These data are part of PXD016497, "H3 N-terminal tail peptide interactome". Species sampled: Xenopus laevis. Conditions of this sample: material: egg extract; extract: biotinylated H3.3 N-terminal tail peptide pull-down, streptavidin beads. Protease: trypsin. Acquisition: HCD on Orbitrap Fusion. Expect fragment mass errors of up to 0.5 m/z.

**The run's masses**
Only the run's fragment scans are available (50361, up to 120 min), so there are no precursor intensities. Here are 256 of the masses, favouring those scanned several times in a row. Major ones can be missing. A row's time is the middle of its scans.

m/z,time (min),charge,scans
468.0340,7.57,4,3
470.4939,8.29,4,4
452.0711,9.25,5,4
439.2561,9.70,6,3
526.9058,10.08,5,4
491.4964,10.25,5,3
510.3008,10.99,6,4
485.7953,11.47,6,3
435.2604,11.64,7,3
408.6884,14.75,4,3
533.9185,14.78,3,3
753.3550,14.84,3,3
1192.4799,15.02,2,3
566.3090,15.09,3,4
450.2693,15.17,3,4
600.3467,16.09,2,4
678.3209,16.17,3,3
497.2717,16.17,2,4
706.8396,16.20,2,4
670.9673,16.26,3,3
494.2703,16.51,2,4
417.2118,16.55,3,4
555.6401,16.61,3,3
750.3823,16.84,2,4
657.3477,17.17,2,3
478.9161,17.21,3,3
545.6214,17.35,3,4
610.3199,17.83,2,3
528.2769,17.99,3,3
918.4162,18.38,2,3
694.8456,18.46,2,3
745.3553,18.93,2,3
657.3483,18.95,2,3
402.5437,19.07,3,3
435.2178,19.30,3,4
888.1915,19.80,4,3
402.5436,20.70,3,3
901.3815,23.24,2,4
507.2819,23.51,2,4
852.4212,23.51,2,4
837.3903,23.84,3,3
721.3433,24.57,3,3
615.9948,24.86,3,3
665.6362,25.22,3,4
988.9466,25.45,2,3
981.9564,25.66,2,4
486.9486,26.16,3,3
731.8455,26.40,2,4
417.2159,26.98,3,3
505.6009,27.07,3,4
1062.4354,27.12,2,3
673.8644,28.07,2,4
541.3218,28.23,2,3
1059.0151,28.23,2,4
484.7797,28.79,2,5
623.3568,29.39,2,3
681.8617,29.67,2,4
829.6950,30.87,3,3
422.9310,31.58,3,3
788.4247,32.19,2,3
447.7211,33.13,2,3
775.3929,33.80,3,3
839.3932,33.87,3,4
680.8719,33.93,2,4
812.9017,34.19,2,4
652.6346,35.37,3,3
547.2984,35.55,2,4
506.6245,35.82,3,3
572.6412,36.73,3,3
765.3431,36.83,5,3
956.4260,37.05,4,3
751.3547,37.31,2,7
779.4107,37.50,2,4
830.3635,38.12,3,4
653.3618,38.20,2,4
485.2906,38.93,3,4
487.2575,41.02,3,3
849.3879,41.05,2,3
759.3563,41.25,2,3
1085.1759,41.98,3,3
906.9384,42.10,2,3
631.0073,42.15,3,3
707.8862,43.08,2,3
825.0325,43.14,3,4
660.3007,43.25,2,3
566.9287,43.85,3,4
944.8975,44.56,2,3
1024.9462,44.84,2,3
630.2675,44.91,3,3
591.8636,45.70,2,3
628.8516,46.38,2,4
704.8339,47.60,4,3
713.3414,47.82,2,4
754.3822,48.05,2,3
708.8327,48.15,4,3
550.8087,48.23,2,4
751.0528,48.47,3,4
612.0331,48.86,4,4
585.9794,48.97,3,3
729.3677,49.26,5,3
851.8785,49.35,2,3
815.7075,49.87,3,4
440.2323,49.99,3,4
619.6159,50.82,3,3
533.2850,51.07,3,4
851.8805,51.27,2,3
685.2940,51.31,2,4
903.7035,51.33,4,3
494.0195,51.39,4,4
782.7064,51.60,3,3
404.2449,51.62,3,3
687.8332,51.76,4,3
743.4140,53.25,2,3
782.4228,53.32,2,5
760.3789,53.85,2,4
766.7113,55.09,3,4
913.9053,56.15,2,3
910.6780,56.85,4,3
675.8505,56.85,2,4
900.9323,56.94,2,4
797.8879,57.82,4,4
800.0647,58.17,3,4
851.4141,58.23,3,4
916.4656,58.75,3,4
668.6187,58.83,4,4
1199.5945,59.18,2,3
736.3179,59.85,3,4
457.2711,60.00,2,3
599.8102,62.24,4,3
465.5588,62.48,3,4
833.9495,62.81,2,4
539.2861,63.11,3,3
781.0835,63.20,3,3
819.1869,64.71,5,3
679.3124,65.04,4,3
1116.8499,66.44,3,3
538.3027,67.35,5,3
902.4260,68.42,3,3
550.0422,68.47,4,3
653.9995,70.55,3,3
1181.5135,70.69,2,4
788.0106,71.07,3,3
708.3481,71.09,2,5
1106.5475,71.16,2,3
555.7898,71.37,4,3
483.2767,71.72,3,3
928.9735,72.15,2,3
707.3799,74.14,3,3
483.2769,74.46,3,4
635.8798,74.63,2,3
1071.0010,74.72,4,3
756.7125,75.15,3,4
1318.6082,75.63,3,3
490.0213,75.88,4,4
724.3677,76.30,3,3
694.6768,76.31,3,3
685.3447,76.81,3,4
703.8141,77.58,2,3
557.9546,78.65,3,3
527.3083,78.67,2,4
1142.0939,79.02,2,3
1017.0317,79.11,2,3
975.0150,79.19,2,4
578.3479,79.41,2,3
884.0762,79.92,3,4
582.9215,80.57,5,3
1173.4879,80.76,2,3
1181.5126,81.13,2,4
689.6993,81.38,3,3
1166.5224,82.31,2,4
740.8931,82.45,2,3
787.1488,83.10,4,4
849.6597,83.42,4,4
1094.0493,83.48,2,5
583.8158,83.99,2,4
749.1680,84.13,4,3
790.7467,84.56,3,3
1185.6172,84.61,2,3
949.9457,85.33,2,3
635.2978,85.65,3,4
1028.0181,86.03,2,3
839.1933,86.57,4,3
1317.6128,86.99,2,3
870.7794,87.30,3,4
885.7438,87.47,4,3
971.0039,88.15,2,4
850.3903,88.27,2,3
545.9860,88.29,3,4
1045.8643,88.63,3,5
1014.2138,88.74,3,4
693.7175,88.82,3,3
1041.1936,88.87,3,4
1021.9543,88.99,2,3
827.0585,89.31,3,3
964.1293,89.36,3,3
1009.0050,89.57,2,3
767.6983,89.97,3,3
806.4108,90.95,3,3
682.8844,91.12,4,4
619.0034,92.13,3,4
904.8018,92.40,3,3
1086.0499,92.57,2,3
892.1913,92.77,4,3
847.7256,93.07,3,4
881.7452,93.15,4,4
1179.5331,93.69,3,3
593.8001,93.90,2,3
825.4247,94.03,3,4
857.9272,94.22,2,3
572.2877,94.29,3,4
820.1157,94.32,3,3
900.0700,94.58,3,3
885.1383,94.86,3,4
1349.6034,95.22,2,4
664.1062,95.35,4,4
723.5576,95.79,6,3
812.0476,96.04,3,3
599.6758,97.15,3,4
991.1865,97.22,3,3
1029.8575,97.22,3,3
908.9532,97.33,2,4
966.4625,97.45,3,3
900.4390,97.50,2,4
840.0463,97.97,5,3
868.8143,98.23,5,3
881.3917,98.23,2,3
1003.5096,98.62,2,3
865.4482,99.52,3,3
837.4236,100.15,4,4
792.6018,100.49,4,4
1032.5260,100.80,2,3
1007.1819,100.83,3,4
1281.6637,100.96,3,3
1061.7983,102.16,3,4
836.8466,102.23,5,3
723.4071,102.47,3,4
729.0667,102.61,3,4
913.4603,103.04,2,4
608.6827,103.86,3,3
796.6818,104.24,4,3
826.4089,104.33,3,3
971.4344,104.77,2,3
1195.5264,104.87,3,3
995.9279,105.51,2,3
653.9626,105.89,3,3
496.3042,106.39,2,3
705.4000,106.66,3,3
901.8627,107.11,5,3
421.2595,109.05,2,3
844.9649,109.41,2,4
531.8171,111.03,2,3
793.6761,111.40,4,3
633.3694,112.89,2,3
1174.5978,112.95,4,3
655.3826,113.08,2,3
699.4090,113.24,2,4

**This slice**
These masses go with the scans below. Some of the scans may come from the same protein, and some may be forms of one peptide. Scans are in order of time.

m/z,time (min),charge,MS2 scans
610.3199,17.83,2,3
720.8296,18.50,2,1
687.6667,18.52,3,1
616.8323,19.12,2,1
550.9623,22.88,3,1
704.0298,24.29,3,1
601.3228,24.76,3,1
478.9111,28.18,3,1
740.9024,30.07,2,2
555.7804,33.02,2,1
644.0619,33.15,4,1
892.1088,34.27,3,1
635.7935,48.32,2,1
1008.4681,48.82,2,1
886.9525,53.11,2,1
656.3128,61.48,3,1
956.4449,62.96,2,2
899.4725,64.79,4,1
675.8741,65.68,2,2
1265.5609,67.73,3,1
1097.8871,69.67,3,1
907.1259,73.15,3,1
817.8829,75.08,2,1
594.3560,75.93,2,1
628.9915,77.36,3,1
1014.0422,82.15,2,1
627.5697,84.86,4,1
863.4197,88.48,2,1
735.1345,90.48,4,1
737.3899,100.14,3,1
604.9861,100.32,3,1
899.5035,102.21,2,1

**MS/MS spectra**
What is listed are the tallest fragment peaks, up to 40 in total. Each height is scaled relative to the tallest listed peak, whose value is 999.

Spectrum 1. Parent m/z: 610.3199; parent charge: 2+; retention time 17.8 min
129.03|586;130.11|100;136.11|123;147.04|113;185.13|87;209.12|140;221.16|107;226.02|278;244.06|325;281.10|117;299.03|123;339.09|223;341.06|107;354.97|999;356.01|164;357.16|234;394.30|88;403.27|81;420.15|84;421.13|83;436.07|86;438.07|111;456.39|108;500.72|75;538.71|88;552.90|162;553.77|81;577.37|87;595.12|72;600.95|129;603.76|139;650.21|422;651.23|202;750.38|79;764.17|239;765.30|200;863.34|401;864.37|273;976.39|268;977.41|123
Interpreted peaks: 147.04 y1 | 438.07 y3 | 650.21 y5 | 863.34 y7 | 976.39 y8 | 552.90 y9(2+) | 244.06 b2 | 357.16 b3 | 129.03 y1-H2O | 420.15 y3-H2O | 226.02 b2-H2O | 339.09 b3-H2O | 764.17 y6 or b7-H2O | 136.11 Y immonium | 651.23 y5 13C | 864.37 y7 13C | 977.41 y8 13C
First choice: DKIVNPDQYK
Est. probability: 99%

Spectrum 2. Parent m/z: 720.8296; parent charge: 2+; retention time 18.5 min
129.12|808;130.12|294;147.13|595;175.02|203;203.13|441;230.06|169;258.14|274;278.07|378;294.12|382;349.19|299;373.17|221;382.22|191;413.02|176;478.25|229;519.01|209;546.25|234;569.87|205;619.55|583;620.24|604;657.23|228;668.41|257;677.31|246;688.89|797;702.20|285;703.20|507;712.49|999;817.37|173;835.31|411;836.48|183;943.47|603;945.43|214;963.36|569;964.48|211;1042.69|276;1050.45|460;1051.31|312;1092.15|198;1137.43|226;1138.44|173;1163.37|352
Interpreted peaks: 147.13 y1 | 278.07 y2 | 349.19 y3 | 835.31 y7 | 1050.45 y9 | 1137.43 y10 | 620.24 y11(2+) | 677.31 y12(2+) | 203.13 b2 | 1163.37 b11 | 129.12 y1-H2O | 702.20 y6-H2O | 668.41 y12-H2O(2+) | 373.17 b4-H2O | 175.02 a2 | 478.25 y4 or b5 | 703.20 b7-H2O or y6-NH3 | 817.37 b8-NH3 or y7-H2O | 945.43 b9-H2O or y8-H2O | 963.36 y8 or b9 | 836.48 y7 13C | 1051.31 y9 13C | 1138.44 y10 13C
First choice: SDTSSKDIEEAMK
Est. probability: 99%

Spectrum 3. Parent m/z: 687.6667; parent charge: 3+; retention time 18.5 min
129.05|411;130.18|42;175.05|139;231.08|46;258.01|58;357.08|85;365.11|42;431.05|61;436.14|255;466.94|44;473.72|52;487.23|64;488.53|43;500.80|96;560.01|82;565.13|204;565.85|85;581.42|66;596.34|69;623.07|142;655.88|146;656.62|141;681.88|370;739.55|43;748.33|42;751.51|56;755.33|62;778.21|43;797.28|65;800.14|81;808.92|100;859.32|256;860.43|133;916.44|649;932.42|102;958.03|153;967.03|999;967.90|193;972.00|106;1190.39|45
Interpreted peaks: 175.05 y1 | 487.23 y4 | 436.14 y7(2+) | 500.80 y8(2+) | 565.13 y9(2+) | 623.07 y10(2+) | 808.92 y13(2+) | 859.32 y14(2+) | 916.44 y15(2+) | 967.03 y16(2+) | 932.42 b8 | 466.94 b8(2+) | 1190.39 b10 | 755.33 y6-NH3 | 958.03 y16-H2O(2+) | 681.88 precursor-H2O(3+)
First choice: KTNTNEEDEEVREAIQR
Est. probability: 99%

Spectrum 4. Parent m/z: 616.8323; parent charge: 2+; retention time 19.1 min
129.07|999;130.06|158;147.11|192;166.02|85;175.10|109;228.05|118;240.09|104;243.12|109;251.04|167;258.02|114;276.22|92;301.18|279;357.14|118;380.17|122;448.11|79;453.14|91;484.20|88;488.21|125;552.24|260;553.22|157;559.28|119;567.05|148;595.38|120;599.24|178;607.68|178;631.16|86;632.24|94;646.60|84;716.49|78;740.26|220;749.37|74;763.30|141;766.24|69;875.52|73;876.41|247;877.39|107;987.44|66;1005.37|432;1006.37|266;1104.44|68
Interpreted peaks: 147.11 y1 | 276.22 y2 | 632.24 y5 | 763.30 y6 | 876.41 y7 | 1005.37 y8 | 228.05 b2 | 357.14 b3 | 301.18 b5(2+) | 129.07 y1-H2O | 258.02 y2-H2O | 987.44 y8-H2O | 453.14 b4-NH3 | 607.68 precursor-H2O(2+) | 877.39 y7 13C | 1006.37 y8 13C
First choice: VKELMQEVEK
Est. probability: 99%

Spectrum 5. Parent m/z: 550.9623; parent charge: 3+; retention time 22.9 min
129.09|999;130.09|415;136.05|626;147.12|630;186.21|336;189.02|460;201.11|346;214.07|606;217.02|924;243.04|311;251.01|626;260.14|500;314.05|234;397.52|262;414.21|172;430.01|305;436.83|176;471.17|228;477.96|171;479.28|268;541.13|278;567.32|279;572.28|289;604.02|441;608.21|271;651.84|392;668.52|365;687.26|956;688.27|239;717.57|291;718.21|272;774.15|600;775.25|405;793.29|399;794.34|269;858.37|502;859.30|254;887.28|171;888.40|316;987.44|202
Interpreted peaks: 147.12 y1 | 260.14 y2 | 567.32 y5 | 793.29 y7 | 604.02 y11(2+) | 668.52 y12(2+) | 718.21 y13(2+) | 479.28 y13(3+) | 217.02 b2 | 858.37 b8 | 430.01 b8(2+) | 477.96 b9(2+) | 129.09 y1-H2O | 189.02 a2 | 859.30 b8 13C
First choice: SEVEGKDLPEHAVLK
Est. probability: 99%

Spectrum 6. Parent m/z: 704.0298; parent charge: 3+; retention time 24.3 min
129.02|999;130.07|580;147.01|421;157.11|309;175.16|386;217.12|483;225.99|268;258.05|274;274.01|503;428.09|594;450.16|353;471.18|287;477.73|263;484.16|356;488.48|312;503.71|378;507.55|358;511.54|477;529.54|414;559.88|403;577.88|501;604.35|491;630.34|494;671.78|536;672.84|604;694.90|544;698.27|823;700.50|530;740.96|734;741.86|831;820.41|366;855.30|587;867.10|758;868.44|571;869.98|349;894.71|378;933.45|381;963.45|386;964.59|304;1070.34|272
Interpreted peaks: 147.01 y1 | 604.35 y6 | 477.73 y9(2+) | 577.88 y11(2+) | 740.96 y14(2+) | 217.12 b2 | 274.01 b3 | 630.34 b6 | 529.54 b10(2+) | 129.02 y1-H2O | 258.05 y5-H2O(2+) | 428.09 b8(2+) or y8(2+) | 855.30 y8 or b8 | 698.27 precursor-H2O(3+)
First choice: TDGVKEPQTTVVHNATDGIK
Est. probability: 90%

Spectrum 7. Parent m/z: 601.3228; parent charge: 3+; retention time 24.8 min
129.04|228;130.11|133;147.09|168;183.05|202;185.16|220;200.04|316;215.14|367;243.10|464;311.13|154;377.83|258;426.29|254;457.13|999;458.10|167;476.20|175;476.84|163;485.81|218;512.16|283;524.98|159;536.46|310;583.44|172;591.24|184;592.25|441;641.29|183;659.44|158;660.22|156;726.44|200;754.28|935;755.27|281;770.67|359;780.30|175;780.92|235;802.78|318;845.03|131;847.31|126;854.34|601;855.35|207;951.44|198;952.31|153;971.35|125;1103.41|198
Interpreted peaks: 147.09 y1 | 457.13 y4 | 854.34 y8 | 951.44 y9 | 476.20 y9(2+) | 524.98 y10(2+) | 780.30 y14(2+) | 845.03 y15(2+) | 243.10 b2 | 754.28 b6 | 377.83 b6(2+) | 426.29 b7(2+) | 129.04 y1-H2O | 215.14 a2 | 458.10 y4 13C | 755.27 b6 13C | 855.35 y8 13C | 952.31 y9 13C
First choice: IELQRNPPPNADPNVK
Est. probability: 99%

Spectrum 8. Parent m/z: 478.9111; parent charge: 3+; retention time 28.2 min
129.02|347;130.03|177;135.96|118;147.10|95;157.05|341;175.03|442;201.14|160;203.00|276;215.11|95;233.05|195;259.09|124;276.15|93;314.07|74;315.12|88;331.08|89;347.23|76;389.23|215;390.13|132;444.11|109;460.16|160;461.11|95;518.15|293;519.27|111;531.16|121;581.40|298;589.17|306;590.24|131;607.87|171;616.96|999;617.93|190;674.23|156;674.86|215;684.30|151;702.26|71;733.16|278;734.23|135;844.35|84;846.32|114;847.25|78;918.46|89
Interpreted peaks: 175.03 y1 | 276.15 y2 | 389.23 y3 | 518.15 y4 | 589.17 y5 | 702.26 y6 | 918.46 y8 | 460.16 y8(2+) | 581.40 y10(2+) | 616.96 y11(2+) | 674.23 y12(2+) | 203.00 b2 | 733.16 b7 | 846.32 b8 | 157.05 y1-H2O | 684.30 y6-H2O | 607.87 y11-H2O(2+) | 259.09 b5(2+) or y2-NH3 | 519.27 y4 13C | 590.24 y5 13C | 734.23 b7 13C | 847.25 b8 13C
First choice: SDASRSELAELTR
Est. probability: 99%

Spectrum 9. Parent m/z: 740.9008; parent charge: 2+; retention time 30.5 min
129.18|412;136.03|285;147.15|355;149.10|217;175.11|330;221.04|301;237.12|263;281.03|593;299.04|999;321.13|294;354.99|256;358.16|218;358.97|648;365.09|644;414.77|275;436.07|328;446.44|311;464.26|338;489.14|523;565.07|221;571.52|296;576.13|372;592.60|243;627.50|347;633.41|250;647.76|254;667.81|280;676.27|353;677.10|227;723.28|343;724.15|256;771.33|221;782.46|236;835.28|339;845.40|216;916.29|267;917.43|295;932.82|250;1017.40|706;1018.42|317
Interpreted peaks: 147.15 y1 | 489.14 y4 | 576.13 y5 | 845.40 y8 | 916.29 y9 | 1017.40 y10 | 627.50 y12(2+) | 365.09 b3 | 464.26 b4 | 565.07 b5 | 667.81 b13(2+) | 771.33 y7-NH3 | 1018.42 y10 13C
First choice: LNHVTAGLVSPNMK
Est. probability: 99%

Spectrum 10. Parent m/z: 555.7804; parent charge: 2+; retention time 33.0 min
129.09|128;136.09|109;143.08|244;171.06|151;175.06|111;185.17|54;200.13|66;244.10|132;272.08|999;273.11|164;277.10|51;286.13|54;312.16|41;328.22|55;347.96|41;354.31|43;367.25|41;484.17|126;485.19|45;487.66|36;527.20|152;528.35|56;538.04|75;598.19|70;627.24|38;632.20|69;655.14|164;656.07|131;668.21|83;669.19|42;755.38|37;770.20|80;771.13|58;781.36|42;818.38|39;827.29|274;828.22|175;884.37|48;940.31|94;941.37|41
Interpreted peaks: 175.06 y1 | 272.08 y2 | 598.19 y5 | 655.14 y6 | 328.22 y6(2+) | 770.20 y7 | 827.29 y8 | 940.31 y9 | 527.20 y10(2+) | 171.06 b2 | 484.17 y4-NH3 | 143.08 a2 | 828.22 y8 13C | 941.37 y9 13C
First choice: GLLGDGPNDPR
Est. probability: 99%

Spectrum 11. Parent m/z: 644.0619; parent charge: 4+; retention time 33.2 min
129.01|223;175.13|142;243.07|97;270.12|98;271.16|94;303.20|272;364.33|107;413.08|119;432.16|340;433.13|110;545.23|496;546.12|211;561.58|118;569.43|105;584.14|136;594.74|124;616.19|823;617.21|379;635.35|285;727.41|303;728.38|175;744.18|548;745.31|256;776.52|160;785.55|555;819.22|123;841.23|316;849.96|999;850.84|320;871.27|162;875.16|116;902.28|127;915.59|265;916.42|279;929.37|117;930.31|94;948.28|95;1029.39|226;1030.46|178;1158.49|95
Interpreted peaks: 175.13 y1 | 303.20 y2 | 432.16 y3 | 545.23 y4 | 616.19 y5 | 744.18 y6 | 875.16 y7 | 916.42 y16(2+) | 270.12 b2 | 584.14 b6 | 871.27 b9 | 1029.39 b11 | 785.55 b16(2+) | 849.96 b17(2+) | 915.59 b18(2+) | 776.52 b16-H2O(2+) | 433.13 y3 13C | 546.12 y4 13C | 617.21 y5 13C | 745.31 y6 13C | 1030.46 b11 13C
First choice: LRAEGGASEGTKEPADEMQALEQR
Est. probability: 99%

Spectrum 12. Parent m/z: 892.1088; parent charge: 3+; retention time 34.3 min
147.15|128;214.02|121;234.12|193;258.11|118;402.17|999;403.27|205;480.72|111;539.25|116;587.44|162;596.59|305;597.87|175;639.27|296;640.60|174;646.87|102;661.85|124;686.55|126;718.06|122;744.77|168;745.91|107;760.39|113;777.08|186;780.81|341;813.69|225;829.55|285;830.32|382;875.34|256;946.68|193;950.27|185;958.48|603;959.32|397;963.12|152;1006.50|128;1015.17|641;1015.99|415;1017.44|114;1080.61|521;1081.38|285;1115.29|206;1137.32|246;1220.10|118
Interpreted peaks: 147.15 y1 | 234.12 y2 | 402.17 y4 | 258.11 y5(2+) | 214.02 b2 | 587.44 b11(2+) | 744.77 b15(2+) | 780.81 b16(2+) | 830.32 b17(2+) | 596.59 b18(3+) | 958.48 b19(2+) | 639.27 b19(3+) | 1015.17 b20(2+) | 1080.61 b21(2+) | 1137.32 b22(2+) | 403.27 y4 13C
First choice: GRPTPGFHHGEGSGNAVQEIMIPASK
Est. probability: 90%

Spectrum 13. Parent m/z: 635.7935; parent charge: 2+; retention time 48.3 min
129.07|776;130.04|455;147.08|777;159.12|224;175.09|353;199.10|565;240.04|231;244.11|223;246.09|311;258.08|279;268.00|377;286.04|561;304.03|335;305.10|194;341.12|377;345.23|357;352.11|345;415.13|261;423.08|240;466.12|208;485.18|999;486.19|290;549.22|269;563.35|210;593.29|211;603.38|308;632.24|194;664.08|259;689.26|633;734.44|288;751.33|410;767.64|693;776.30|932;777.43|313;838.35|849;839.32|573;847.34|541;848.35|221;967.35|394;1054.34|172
Interpreted peaks: 147.08 y1 | 246.09 y2 | 345.23 y3 | 549.22 y5 | 751.33 y7 | 838.35 y8 | 967.35 y9 | 1054.34 y10 | 304.03 b3 | 129.07 y1-H2O | 199.10 b2-H2O | 286.04 b3-H2O | 415.13 b4-H2O | 839.32 y8 13C
First choice: [+42.0106]-SSSESSDGFVVK
Est. probability: 99%

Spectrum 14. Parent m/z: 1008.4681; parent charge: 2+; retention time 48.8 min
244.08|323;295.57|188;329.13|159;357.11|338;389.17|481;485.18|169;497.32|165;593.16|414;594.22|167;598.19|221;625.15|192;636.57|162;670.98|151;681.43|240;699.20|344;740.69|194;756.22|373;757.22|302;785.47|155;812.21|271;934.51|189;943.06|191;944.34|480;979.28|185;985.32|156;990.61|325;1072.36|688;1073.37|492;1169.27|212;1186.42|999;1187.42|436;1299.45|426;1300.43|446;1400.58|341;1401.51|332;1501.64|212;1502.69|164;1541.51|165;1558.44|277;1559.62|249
Interpreted peaks: 389.17 y4 | 593.16 y6 | 756.22 y7 | 985.32 y9 | 1072.36 y10 | 1186.42 y11 | 1299.45 y12 | 1400.58 y13 | 1501.64 y14 | 1558.44 y15 | 357.11 b4 | 944.34 b10 | 1541.51 y15-NH3 | 943.06 y19-H2O(2+) | 598.19 b7-H2O | 699.20 b8-H2O | 812.21 b9-H2O | 329.13 a4 | 594.22 y6 13C | 1073.37 y10 13C | 1187.42 y11 13C | 1401.51 y13 13C | 1502.69 y14 13C | 1559.62 y15 13C
First choice: IGGETGTTINSNDYGFGGQK
Est. probability: 99%

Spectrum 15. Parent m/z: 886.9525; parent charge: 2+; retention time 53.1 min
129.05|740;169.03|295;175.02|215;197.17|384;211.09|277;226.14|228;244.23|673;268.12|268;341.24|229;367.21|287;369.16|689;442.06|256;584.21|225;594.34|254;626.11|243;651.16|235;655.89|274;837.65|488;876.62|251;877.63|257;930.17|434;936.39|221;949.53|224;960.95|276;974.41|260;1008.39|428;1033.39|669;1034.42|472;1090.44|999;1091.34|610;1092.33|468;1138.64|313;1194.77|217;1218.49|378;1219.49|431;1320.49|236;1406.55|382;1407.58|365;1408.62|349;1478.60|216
Interpreted peaks: 175.02 y1 | 369.16 y3 | 594.34 y5 | 651.16 y6 | 936.39 y9 | 1033.39 y10 | 1090.44 y11 | 1218.49 y12 | 1406.55 y14 | 837.65 y17(2+) | 197.17 b2 | 367.21 b4 | 974.41 b11-NH3 | 169.03 a2 | 268.12 a3 | 877.63 precursor-H2O(2+) | 1034.42 y10 13C | 1091.34 y11 13C | 1407.58 y14 13C
First choice: VPVAGMQGPGPMGPQPPR
Est. probability: 99%

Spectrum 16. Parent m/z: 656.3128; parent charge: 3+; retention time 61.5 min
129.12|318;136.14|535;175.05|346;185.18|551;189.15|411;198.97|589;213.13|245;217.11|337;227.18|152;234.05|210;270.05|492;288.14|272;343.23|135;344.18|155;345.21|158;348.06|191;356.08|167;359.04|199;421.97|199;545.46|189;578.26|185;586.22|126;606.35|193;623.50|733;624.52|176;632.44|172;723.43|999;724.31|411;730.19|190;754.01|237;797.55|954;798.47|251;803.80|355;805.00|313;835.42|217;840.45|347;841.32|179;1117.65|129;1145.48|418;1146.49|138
Interpreted peaks: 234.05 y2 | 348.06 y3 | 578.26 y5 | 840.45 y7 | 723.43 y12(2+) | 217.11 b2 | 288.14 b3 | 359.04 b4 | 129.12 y1-H2O | 189.15 a2 | 136.14 Y immonium | 841.32 y7 13C
First choice: DTAAYPEEHLYVMVNSK
Est. probability: 99%

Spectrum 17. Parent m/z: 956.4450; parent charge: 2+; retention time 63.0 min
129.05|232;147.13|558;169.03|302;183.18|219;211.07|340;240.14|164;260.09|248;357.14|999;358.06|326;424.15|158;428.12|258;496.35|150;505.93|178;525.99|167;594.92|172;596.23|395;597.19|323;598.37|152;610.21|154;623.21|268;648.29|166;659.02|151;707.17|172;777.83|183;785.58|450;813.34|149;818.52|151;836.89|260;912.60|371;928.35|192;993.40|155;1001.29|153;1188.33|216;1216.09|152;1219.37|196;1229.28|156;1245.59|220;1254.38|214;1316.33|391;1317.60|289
Interpreted peaks: 147.13 y1 | 260.09 y2 | 357.14 y3 | 428.12 y4 | 596.23 y6 | 813.34 b6 | 1188.33 b9 | 594.92 b9(2+) | 1316.33 b11 | 129.05 y1-H2O | 496.35 b4-NH3 | 707.17 b12(2+) or y8-NH3 | 1245.59 b10 or y12-NH3 | 358.06 y3 13C
First choice: WLNVHYHC[+47.9847]SGAPAAPLQ
Est. probability: 85%

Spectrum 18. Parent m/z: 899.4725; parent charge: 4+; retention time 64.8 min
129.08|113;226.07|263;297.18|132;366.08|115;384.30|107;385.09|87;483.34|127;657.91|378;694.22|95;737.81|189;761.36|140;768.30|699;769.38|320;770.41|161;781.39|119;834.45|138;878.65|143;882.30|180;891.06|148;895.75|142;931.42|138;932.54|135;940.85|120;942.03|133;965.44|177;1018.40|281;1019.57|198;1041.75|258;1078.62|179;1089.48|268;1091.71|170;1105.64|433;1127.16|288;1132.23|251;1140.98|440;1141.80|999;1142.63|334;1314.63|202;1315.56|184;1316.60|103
Interpreted peaks: 768.30 y7 | 931.42 y8 | 1018.40 y9 | 1089.48 y10 | 1314.63 y12 | 657.91 y12(2+) | 965.44 b9 | 483.34 b9(2+) | 1078.62 b10 | 940.85 b17(2+) | 1105.64 b20(2+) | 1140.98 b21(2+) | 761.36 b7-H2O | 1132.23 b21-H2O(2+) | 769.38 y7 13C | 1019.57 y9 13C
First choice: GQRLPQVSVLPQTHPLESNQAPQASYPANITPR
Est. probability: 90%

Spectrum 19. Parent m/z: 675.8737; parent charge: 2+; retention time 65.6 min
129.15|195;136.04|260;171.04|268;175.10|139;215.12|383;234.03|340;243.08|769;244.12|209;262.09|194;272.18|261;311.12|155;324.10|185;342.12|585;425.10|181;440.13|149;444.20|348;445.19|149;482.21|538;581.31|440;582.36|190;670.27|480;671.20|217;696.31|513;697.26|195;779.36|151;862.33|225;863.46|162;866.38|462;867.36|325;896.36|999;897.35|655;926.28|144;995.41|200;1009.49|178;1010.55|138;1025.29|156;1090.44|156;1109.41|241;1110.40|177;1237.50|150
Interpreted peaks: 175.10 y1 | 272.18 y2 | 482.21 y4 | 581.31 y5 | 696.31 y6 | 866.38 y8 | 995.41 y9 | 1109.41 y10 | 1237.50 y12 | 171.04 b2 | 582.36 y5 13C | 697.26 y6 13C | 867.36 y8 13C | 1110.40 y10 13C
First choice: IGANEGIDVPIPR
Est. probability: 99%

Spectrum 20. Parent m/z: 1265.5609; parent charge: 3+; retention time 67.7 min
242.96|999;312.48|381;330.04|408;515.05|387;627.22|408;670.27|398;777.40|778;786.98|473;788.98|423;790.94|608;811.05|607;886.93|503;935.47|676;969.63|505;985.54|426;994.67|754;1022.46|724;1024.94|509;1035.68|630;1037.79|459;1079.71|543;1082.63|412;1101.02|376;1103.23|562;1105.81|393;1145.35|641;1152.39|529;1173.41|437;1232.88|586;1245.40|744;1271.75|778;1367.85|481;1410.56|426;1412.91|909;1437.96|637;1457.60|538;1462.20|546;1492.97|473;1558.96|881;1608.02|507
Interpreted peaks: 1173.41 y9 | 1152.39 y18(2+) | 1437.96 y22(2+) | 1558.96 y24(2+) | 242.96 b2 | 330.04 b3 | 515.05 b5 | 1105.81 b18(2+)
First choice: NQSQGYNQWQQQGQYWGQKPWSQQYHQGYY at M+1
Est. probability: 50%

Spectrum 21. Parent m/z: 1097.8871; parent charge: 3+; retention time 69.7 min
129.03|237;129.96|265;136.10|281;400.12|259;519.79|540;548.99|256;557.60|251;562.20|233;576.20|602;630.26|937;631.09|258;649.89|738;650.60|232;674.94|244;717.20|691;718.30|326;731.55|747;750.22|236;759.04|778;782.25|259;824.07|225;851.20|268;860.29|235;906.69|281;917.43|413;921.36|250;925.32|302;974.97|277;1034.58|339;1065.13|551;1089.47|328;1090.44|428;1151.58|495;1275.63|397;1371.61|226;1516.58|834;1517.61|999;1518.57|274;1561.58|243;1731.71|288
Interpreted peaks: 630.26 y6 | 717.20 y7 | 917.43 y9 | 1089.47 y11 | 1275.63 y13 | 1516.58 y16 | 759.04 y16(2+) | 1731.71 y18 | 782.25 b7 | 519.79 b9(2+) | 1151.58 b10 | 576.20 b10(2+) | 649.89 b11(2+) | 731.55 b12(2+) | 129.03 y1-H2O | 129.96 y1-NH3 | 750.22 y16-NH3(2+) or y16-H2O(2+) | 1371.61 b26-NH3(2+) or b26-H2O(2+) | 136.10 Y immonium | 631.09 y6 13C | 718.30 y7 13C
First choice: IAPTRNEQQLFYVSQPGSSVATSLSPGEAEK
Est. probability: 90%

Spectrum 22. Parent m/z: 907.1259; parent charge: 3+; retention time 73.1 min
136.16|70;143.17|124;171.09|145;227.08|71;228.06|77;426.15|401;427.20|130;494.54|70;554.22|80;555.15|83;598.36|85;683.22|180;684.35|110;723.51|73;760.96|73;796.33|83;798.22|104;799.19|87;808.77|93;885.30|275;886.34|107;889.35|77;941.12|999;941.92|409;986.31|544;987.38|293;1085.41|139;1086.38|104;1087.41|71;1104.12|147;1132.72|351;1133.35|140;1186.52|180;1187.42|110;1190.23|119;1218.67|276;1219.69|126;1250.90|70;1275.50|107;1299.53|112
Interpreted peaks: 426.15 y4 | 554.22 y5 | 683.22 y6 | 798.22 y7 | 885.30 y8 | 986.31 y9 | 1085.41 y10 | 1186.52 y11 | 1299.53 y12 | 941.12 y18(2+) | 1104.12 y21(2+) | 1132.72 y22(2+) | 1190.23 y23(2+) | 1218.67 y24(2+) | 1275.50 y25(2+) | 171.09 b2 | 808.77 b17-H2O(2+) | 427.20 y4 13C | 886.34 y8 13C | 987.38 y9 13C | 1086.38 y10 13C | 1187.42 y11 13C
First choice: GLLGDGPNDPRGGTLLTVTSDEQPPGR
Est. probability: 99%

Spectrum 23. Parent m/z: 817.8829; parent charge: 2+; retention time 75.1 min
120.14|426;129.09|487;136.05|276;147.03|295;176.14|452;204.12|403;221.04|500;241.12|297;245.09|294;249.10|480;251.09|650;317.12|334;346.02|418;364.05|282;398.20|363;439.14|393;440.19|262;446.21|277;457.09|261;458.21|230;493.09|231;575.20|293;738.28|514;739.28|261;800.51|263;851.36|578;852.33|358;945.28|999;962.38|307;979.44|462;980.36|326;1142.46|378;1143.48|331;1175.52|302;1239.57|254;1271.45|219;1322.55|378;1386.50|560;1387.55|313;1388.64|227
Interpreted peaks: 147.03 y1 | 204.12 y2 | 317.12 y3 | 446.21 y4 | 575.20 y5 | 738.28 y6 | 851.36 y7 | 979.44 y8 | 1142.46 y9 | 1271.45 y10 | 1386.50 y11 | 249.10 b2 | 364.05 b3 | 493.09 b4 | 129.09 y1-H2O | 346.02 b3-H2O | 221.04 a2 | 136.05 Y immonium | 739.28 y6 13C | 852.33 y7 13C | 980.36 y8 13C | 1143.48 y9 13C | 1387.55 y11 13C
First choice: FTDEYQLYEELGK
Est. probability: 65%
Lower-ranked matches: FTDEYQLYEEIGK (confidence 30%)

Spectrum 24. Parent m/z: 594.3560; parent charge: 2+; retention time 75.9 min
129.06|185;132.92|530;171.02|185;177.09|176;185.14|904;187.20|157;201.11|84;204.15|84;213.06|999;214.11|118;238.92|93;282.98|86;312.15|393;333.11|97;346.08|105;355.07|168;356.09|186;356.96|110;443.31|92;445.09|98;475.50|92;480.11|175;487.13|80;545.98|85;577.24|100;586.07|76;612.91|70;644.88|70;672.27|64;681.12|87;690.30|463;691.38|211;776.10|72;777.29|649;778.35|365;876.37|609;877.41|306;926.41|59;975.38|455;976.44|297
Interpreted peaks: 204.15 y2 | 333.11 y3 | 480.11 y4 | 690.30 y6 | 346.08 y6(2+) | 777.29 y7 | 876.37 y8 | 975.38 y9 | 213.06 b2 | 312.15 b3 | 129.06 y1-H2O | 672.27 y6-H2O | 577.24 b6-H2O | 185.14 a2 | 586.07 precursor-NH3(2+) | 691.38 y6 13C | 778.35 y7 13C | 877.41 y8 13C | 976.44 y9 13C
First choice: VLVVSPLFEGK
Est. probability: 99%

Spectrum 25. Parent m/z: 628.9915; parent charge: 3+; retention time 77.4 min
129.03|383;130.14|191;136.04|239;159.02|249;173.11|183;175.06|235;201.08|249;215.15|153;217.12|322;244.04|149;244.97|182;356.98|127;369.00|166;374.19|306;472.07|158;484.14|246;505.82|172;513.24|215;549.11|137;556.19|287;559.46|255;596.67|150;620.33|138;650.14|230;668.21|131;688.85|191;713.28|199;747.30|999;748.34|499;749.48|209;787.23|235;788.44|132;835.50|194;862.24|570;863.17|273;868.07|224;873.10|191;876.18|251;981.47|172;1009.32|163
Interpreted peaks: 175.06 y1 | 650.14 y5 | 747.30 y6 | 374.19 y6(2+) | 876.18 y7 | 369.00 b3 | 484.14 b4 | 862.24 b8 | 1009.32 b9 | 787.23 b7-H2O | 136.04 Y immonium | 863.17 b8 13C
First choice: LRVDYTGGFEPFNTLR
Est. probability: 99%

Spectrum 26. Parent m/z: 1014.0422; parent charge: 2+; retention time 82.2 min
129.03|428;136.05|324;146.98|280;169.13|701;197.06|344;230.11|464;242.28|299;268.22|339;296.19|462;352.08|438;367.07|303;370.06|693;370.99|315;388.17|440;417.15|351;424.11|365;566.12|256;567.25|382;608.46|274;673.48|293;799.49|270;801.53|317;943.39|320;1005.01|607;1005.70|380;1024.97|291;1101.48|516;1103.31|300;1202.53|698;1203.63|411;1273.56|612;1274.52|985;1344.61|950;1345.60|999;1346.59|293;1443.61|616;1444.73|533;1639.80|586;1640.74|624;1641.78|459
Interpreted peaks: 146.98 y1 | 417.15 y4 | 943.39 y9 | 1101.48 y11 | 1202.53 y12 | 1273.56 y13 | 1344.61 y14 | 1443.61 y15 | 1639.80 y17 | 230.11 b2 | 388.17 b4 | 129.03 y1-H2O | 370.06 b4-H2O | 566.12 b6-H2O | 567.25 b6-NH3 | 1005.01 precursor-H2O(2+) | 1203.63 y12 13C | 1345.60 y14 13C | 1444.73 y15 13C | 1640.74 y17 13C
First choice: QTSAPVVAATSAANLVEQAAK
Est. probability: 99%

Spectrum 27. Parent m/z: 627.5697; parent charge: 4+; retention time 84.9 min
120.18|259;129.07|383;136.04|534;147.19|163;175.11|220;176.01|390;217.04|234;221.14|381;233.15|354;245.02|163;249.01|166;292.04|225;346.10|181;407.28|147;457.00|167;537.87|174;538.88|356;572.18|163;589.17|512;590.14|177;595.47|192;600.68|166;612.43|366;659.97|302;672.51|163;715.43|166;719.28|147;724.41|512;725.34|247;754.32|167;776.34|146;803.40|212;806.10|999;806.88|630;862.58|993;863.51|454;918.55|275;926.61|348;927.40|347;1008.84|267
Interpreted peaks: 175.11 y1 | 538.88 y10(2+) | 595.47 y11(2+) | 724.41 y13(2+) | 806.10 y14(2+) | 537.87 y14(3+) | 862.58 y15(2+) | 926.61 y16(2+) | 672.51 y17(3+) | 249.01 b2 | 346.10 b3-H2O | 221.14 a2 | 659.97 b10(2+) or y12(2+) | 715.43 y13-H2O(2+) or y18(3+) | 120.18 F immonium | 136.04 Y immonium
First choice: FTDEYQLYEELGKGAFSVVRR
Est. probability: 65%
Lower-ranked matches: FTDEYQLYEEIGKGAFSVVRR (confidence 30%)

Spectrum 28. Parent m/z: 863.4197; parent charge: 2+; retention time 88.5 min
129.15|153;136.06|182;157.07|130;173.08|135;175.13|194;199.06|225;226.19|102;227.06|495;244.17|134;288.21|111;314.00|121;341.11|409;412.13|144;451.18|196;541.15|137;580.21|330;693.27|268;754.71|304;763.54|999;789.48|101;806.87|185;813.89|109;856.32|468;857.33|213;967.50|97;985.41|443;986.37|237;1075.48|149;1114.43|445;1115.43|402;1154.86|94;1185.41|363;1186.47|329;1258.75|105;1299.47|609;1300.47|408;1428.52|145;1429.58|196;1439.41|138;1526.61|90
Interpreted peaks: 175.13 y1 | 288.21 y2 | 451.18 y3 | 580.21 y4 | 693.27 y5 | 856.32 y6 | 985.41 y7 | 1114.43 y8 | 1185.41 y9 | 1299.47 y10 | 1428.52 y11 | 763.54 y12(2+) | 806.87 y13(2+) | 541.15 b5 | 157.07 y1-H2O | 173.08 a2 | 136.06 Y immonium | 857.33 y6 13C | 986.37 y7 13C | 1186.47 y9 13C | 1300.47 y10 13C
First choice: LSPENAEEYIEYLR
Est. probability: 99%

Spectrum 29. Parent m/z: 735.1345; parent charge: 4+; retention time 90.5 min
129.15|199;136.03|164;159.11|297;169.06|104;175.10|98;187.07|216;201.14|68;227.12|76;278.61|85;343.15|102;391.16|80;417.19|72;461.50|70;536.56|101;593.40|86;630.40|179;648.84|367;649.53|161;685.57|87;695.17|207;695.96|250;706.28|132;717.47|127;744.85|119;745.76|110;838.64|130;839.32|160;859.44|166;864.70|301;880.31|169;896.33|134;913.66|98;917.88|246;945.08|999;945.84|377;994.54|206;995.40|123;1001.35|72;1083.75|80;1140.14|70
Interpreted peaks: 175.10 y1 | 593.40 y11(2+) | 744.85 y14(2+) | 839.32 y16(2+) | 896.33 y17(2+) | 945.08 y18(2+) | 630.40 y18(3+) | 994.54 y19(2+) | 706.28 y20(3+) | 1140.14 y21(2+) | 880.31 y24(3+) | 917.88 y25(3+) | 187.07 b2 | 201.14 b4(2+) | 169.06 b2-H2O | 159.11 a2 | 136.03 Y immonium
First choice: SVLTEEYKVPDGMVGFIIGRGGEQISR
Est. probability: 99%

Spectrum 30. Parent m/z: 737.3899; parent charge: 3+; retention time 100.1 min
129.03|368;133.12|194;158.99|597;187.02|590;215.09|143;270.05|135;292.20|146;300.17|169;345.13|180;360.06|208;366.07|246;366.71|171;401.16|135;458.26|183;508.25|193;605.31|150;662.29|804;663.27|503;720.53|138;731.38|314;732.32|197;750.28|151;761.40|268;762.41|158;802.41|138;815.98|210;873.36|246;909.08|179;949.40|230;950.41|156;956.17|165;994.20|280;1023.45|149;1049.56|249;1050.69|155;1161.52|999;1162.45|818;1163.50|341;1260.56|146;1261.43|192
Interpreted peaks: 345.13 y3 | 458.26 y4 | 605.31 y5 | 662.29 y6 | 761.40 y7 | 949.40 y9 | 1161.52 y11 | 1260.56 y12 | 956.17 y17(2+) | 187.02 b2 | 300.17 b3 | 401.16 b4 | 1049.56 b9 | 1261.43 b11 | 215.09 y2-NH3 | 158.99 a2 | 731.38 precursor-H2O(3+) | 762.41 y7 13C | 1050.69 b9 13C | 1162.45 y11 13C
First choice: SVLTEEYKVPDGMVGFIIGR
Est. probability: 99%

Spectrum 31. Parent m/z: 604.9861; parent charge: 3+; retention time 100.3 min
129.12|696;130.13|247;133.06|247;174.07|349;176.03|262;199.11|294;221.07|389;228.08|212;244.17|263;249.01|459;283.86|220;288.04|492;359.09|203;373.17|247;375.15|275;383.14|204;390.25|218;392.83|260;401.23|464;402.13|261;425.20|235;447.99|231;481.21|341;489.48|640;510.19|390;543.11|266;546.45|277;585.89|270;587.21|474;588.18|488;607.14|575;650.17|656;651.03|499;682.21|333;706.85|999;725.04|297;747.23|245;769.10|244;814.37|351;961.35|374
Interpreted peaks: 244.17 y4(2+) | 392.83 y7(2+) | 607.14 y11(2+) | 650.17 y12(2+) | 706.85 y13(2+) | 174.07 b1 | 288.04 b2 | 401.23 b3 | 383.14 b3-H2O | 373.17 a3
First choice: [+42.0106]-MNLLSSFPPPAEGVRR
Est. probability: 99%

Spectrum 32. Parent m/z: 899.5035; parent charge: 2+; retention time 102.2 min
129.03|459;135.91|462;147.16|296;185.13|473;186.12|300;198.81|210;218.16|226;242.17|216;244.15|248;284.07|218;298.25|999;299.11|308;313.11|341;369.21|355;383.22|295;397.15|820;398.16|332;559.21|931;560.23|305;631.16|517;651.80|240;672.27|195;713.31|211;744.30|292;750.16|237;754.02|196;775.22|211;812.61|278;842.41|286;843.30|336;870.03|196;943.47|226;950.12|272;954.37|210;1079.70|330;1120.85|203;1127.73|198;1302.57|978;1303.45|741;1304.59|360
Interpreted peaks: 147.16 y1 | 218.16 y2 | 559.21 y5 | 672.27 y6 | 842.41 y8 | 1302.57 y12 | 651.80 y12(2+) | 185.13 b2 | 298.25 b3 | 397.15 b4 | 129.03 y1-H2O | 954.37 y9-NH3 | 369.21 a4 | 135.91 Y immonium | 560.23 y5 13C | 1303.45 y12 13C
First choice: ALIVVPYAEGIIPDEAK
Est. probability: 99%

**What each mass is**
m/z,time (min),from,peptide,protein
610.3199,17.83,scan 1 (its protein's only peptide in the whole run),DKIVNPDQYK,park7.L (rests on one peptide)
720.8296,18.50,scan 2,SDTSSKDIEEAMK,RRM domain-containing protein (A0A974HP86)
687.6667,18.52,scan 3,KTNTNEEDEEVREAIQR,mre11
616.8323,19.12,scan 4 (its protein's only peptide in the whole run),VKELMQEVEK,a variant or close relative of mars1 (rests on one peptide)
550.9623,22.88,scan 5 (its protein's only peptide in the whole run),SEVEGKDLPEHAVLK,hnrnpu.S (rests on one peptide)
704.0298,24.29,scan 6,TDGVKEPQTTVVHNATDGIK,calcium/calmodulin-dependent protein kinase (Q9DFZ9)
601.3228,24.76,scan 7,IELQRNPPPNADPNVK,fubp1.S
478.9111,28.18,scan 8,SDASRSELAELTR,xab2.L
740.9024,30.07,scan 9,LNHVTAGLVSPNMK,RRM domain-containing protein (A0A974HP86)
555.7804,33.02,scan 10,GLLGDGPNDPR,cstf2.L
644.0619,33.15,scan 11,LRAEGGASEGTKEPADEMQALEQR,xab2.L
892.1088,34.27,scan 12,GRPTPGFHHGEGSGNAVQEIMIPASK,fubp1.S
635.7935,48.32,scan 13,[+42.0106]-SSSESSDGFVVK,hnrnph1.L
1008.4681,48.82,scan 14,IGGETGTTINSNDYGFGGQK,fubp1.S
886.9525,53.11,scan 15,VPVAGMQGPGPMGPQPPR,cstf2.L
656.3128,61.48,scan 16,DTAAYPEEHLYVMVNSK,clns1a.L
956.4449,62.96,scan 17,WLNVHYHC[+47.9847]SGAPAAPLQ,calcium/calmodulin-dependent protein kinase (Q9DFZ9)
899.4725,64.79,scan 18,GQRLPQVSVLPQTHPLESNQAPQASYPANITPR,vps37b.L
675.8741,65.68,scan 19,IGANEGIDVPIPR,fubp1.S
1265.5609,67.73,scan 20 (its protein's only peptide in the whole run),NQSQGYNQWQQQGQYWGQKPWSQQYHQGYY at M+1 (only a guess),"hnrnpu.S, if the peptide is right (rests on one peptide)"
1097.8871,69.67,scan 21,IAPTRNEQQLFYVSQPGSSVATSLSPGEAEK,mre11
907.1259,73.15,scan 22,GLLGDGPNDPRGGTLLTVTSDEQPPGR,cstf2.L
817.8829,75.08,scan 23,FTDEYQLYEELGK (I or L uncertain),calcium/calmodulin-dependent protein kinase (Q9DFZ9)
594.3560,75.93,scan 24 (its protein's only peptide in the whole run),VLVVSPLFEGK,bola2.L (rests on one peptide)
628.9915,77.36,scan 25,LRVDYTGGFEPFNTLR,mre11
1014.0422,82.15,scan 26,QTSAPVVAATSAANLVEQAAK,calcium/calmodulin-dependent protein kinase (Q9DFZ9)
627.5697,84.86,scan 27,FTDEYQLYEELGKGAFSVVRR (I or L uncertain),calcium/calmodulin-dependent protein kinase (Q9DFZ9)
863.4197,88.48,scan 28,LSPENAEEYIEYLR,xab2.L
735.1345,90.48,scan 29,SVLTEEYKVPDGMVGFIIGRGGEQISR,fubp1.S
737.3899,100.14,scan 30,SVLTEEYKVPDGMVGFIIGR,fubp1.S
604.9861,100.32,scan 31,[+42.0106]-MNLLSSFPPPAEGVRR,clns1a.L
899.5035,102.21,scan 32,ALIVVPYAEGIIPDEAK,RRM domain-containing protein (A0A974HP86)

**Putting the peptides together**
- Scans 2, 9 and 32: 3 peptides of RRM domain-containing protein (XELAEV_18022953mg, A0A974HP86). These scans cover residues 77-93 and 171-197 of its 461 residues.
- Scans 3, 21 and 25: 3 peptides of Double-strand break repair protein MRE11 (mre11, Q9W6K1). These scans cover residues 252-282, 366-381 and 512-528 of its 711 residues.
- Scans 6, 17, 23, 26 and 27: 5 peptides of calcium/calmodulin-dependent protein kinase (Q9DFZ9). These scans cover residues 10-30, 344-364, 371-390 and 604-620 of its 620 residues.
- Scans 7, 12, 14, 19, 29 and 30: 6 peptides of Far upstream element-binding protein 1 (fubp1.S, A0A8J0V8K7). These scans cover residues 34-53, 87-113, 159-184, 260-272 and 398-413 of its 666 residues.
- Scans 8, 11 and 28: 3 peptides of Pre-mRNA-splicing factor SYF1 (xab2.L, A0JPH9). These scans cover residues 166-179, 737-760 and 784-796 of its 838 residues.
- Scans 10, 15 and 22: 3 peptides of Cleavage stimulation factor, 3' pre-RNA, subunit 2 (cstf2.L, Q7ZYT8). These scans cover residues 328-354 and 433-450 of its 518 residues.
- Scans 16 and 31: 2 peptides of Methylosome subunit pICln (clns1a.L, Q6NRW7). These scans cover residues 1-16 and 67-83 of its 240 residues.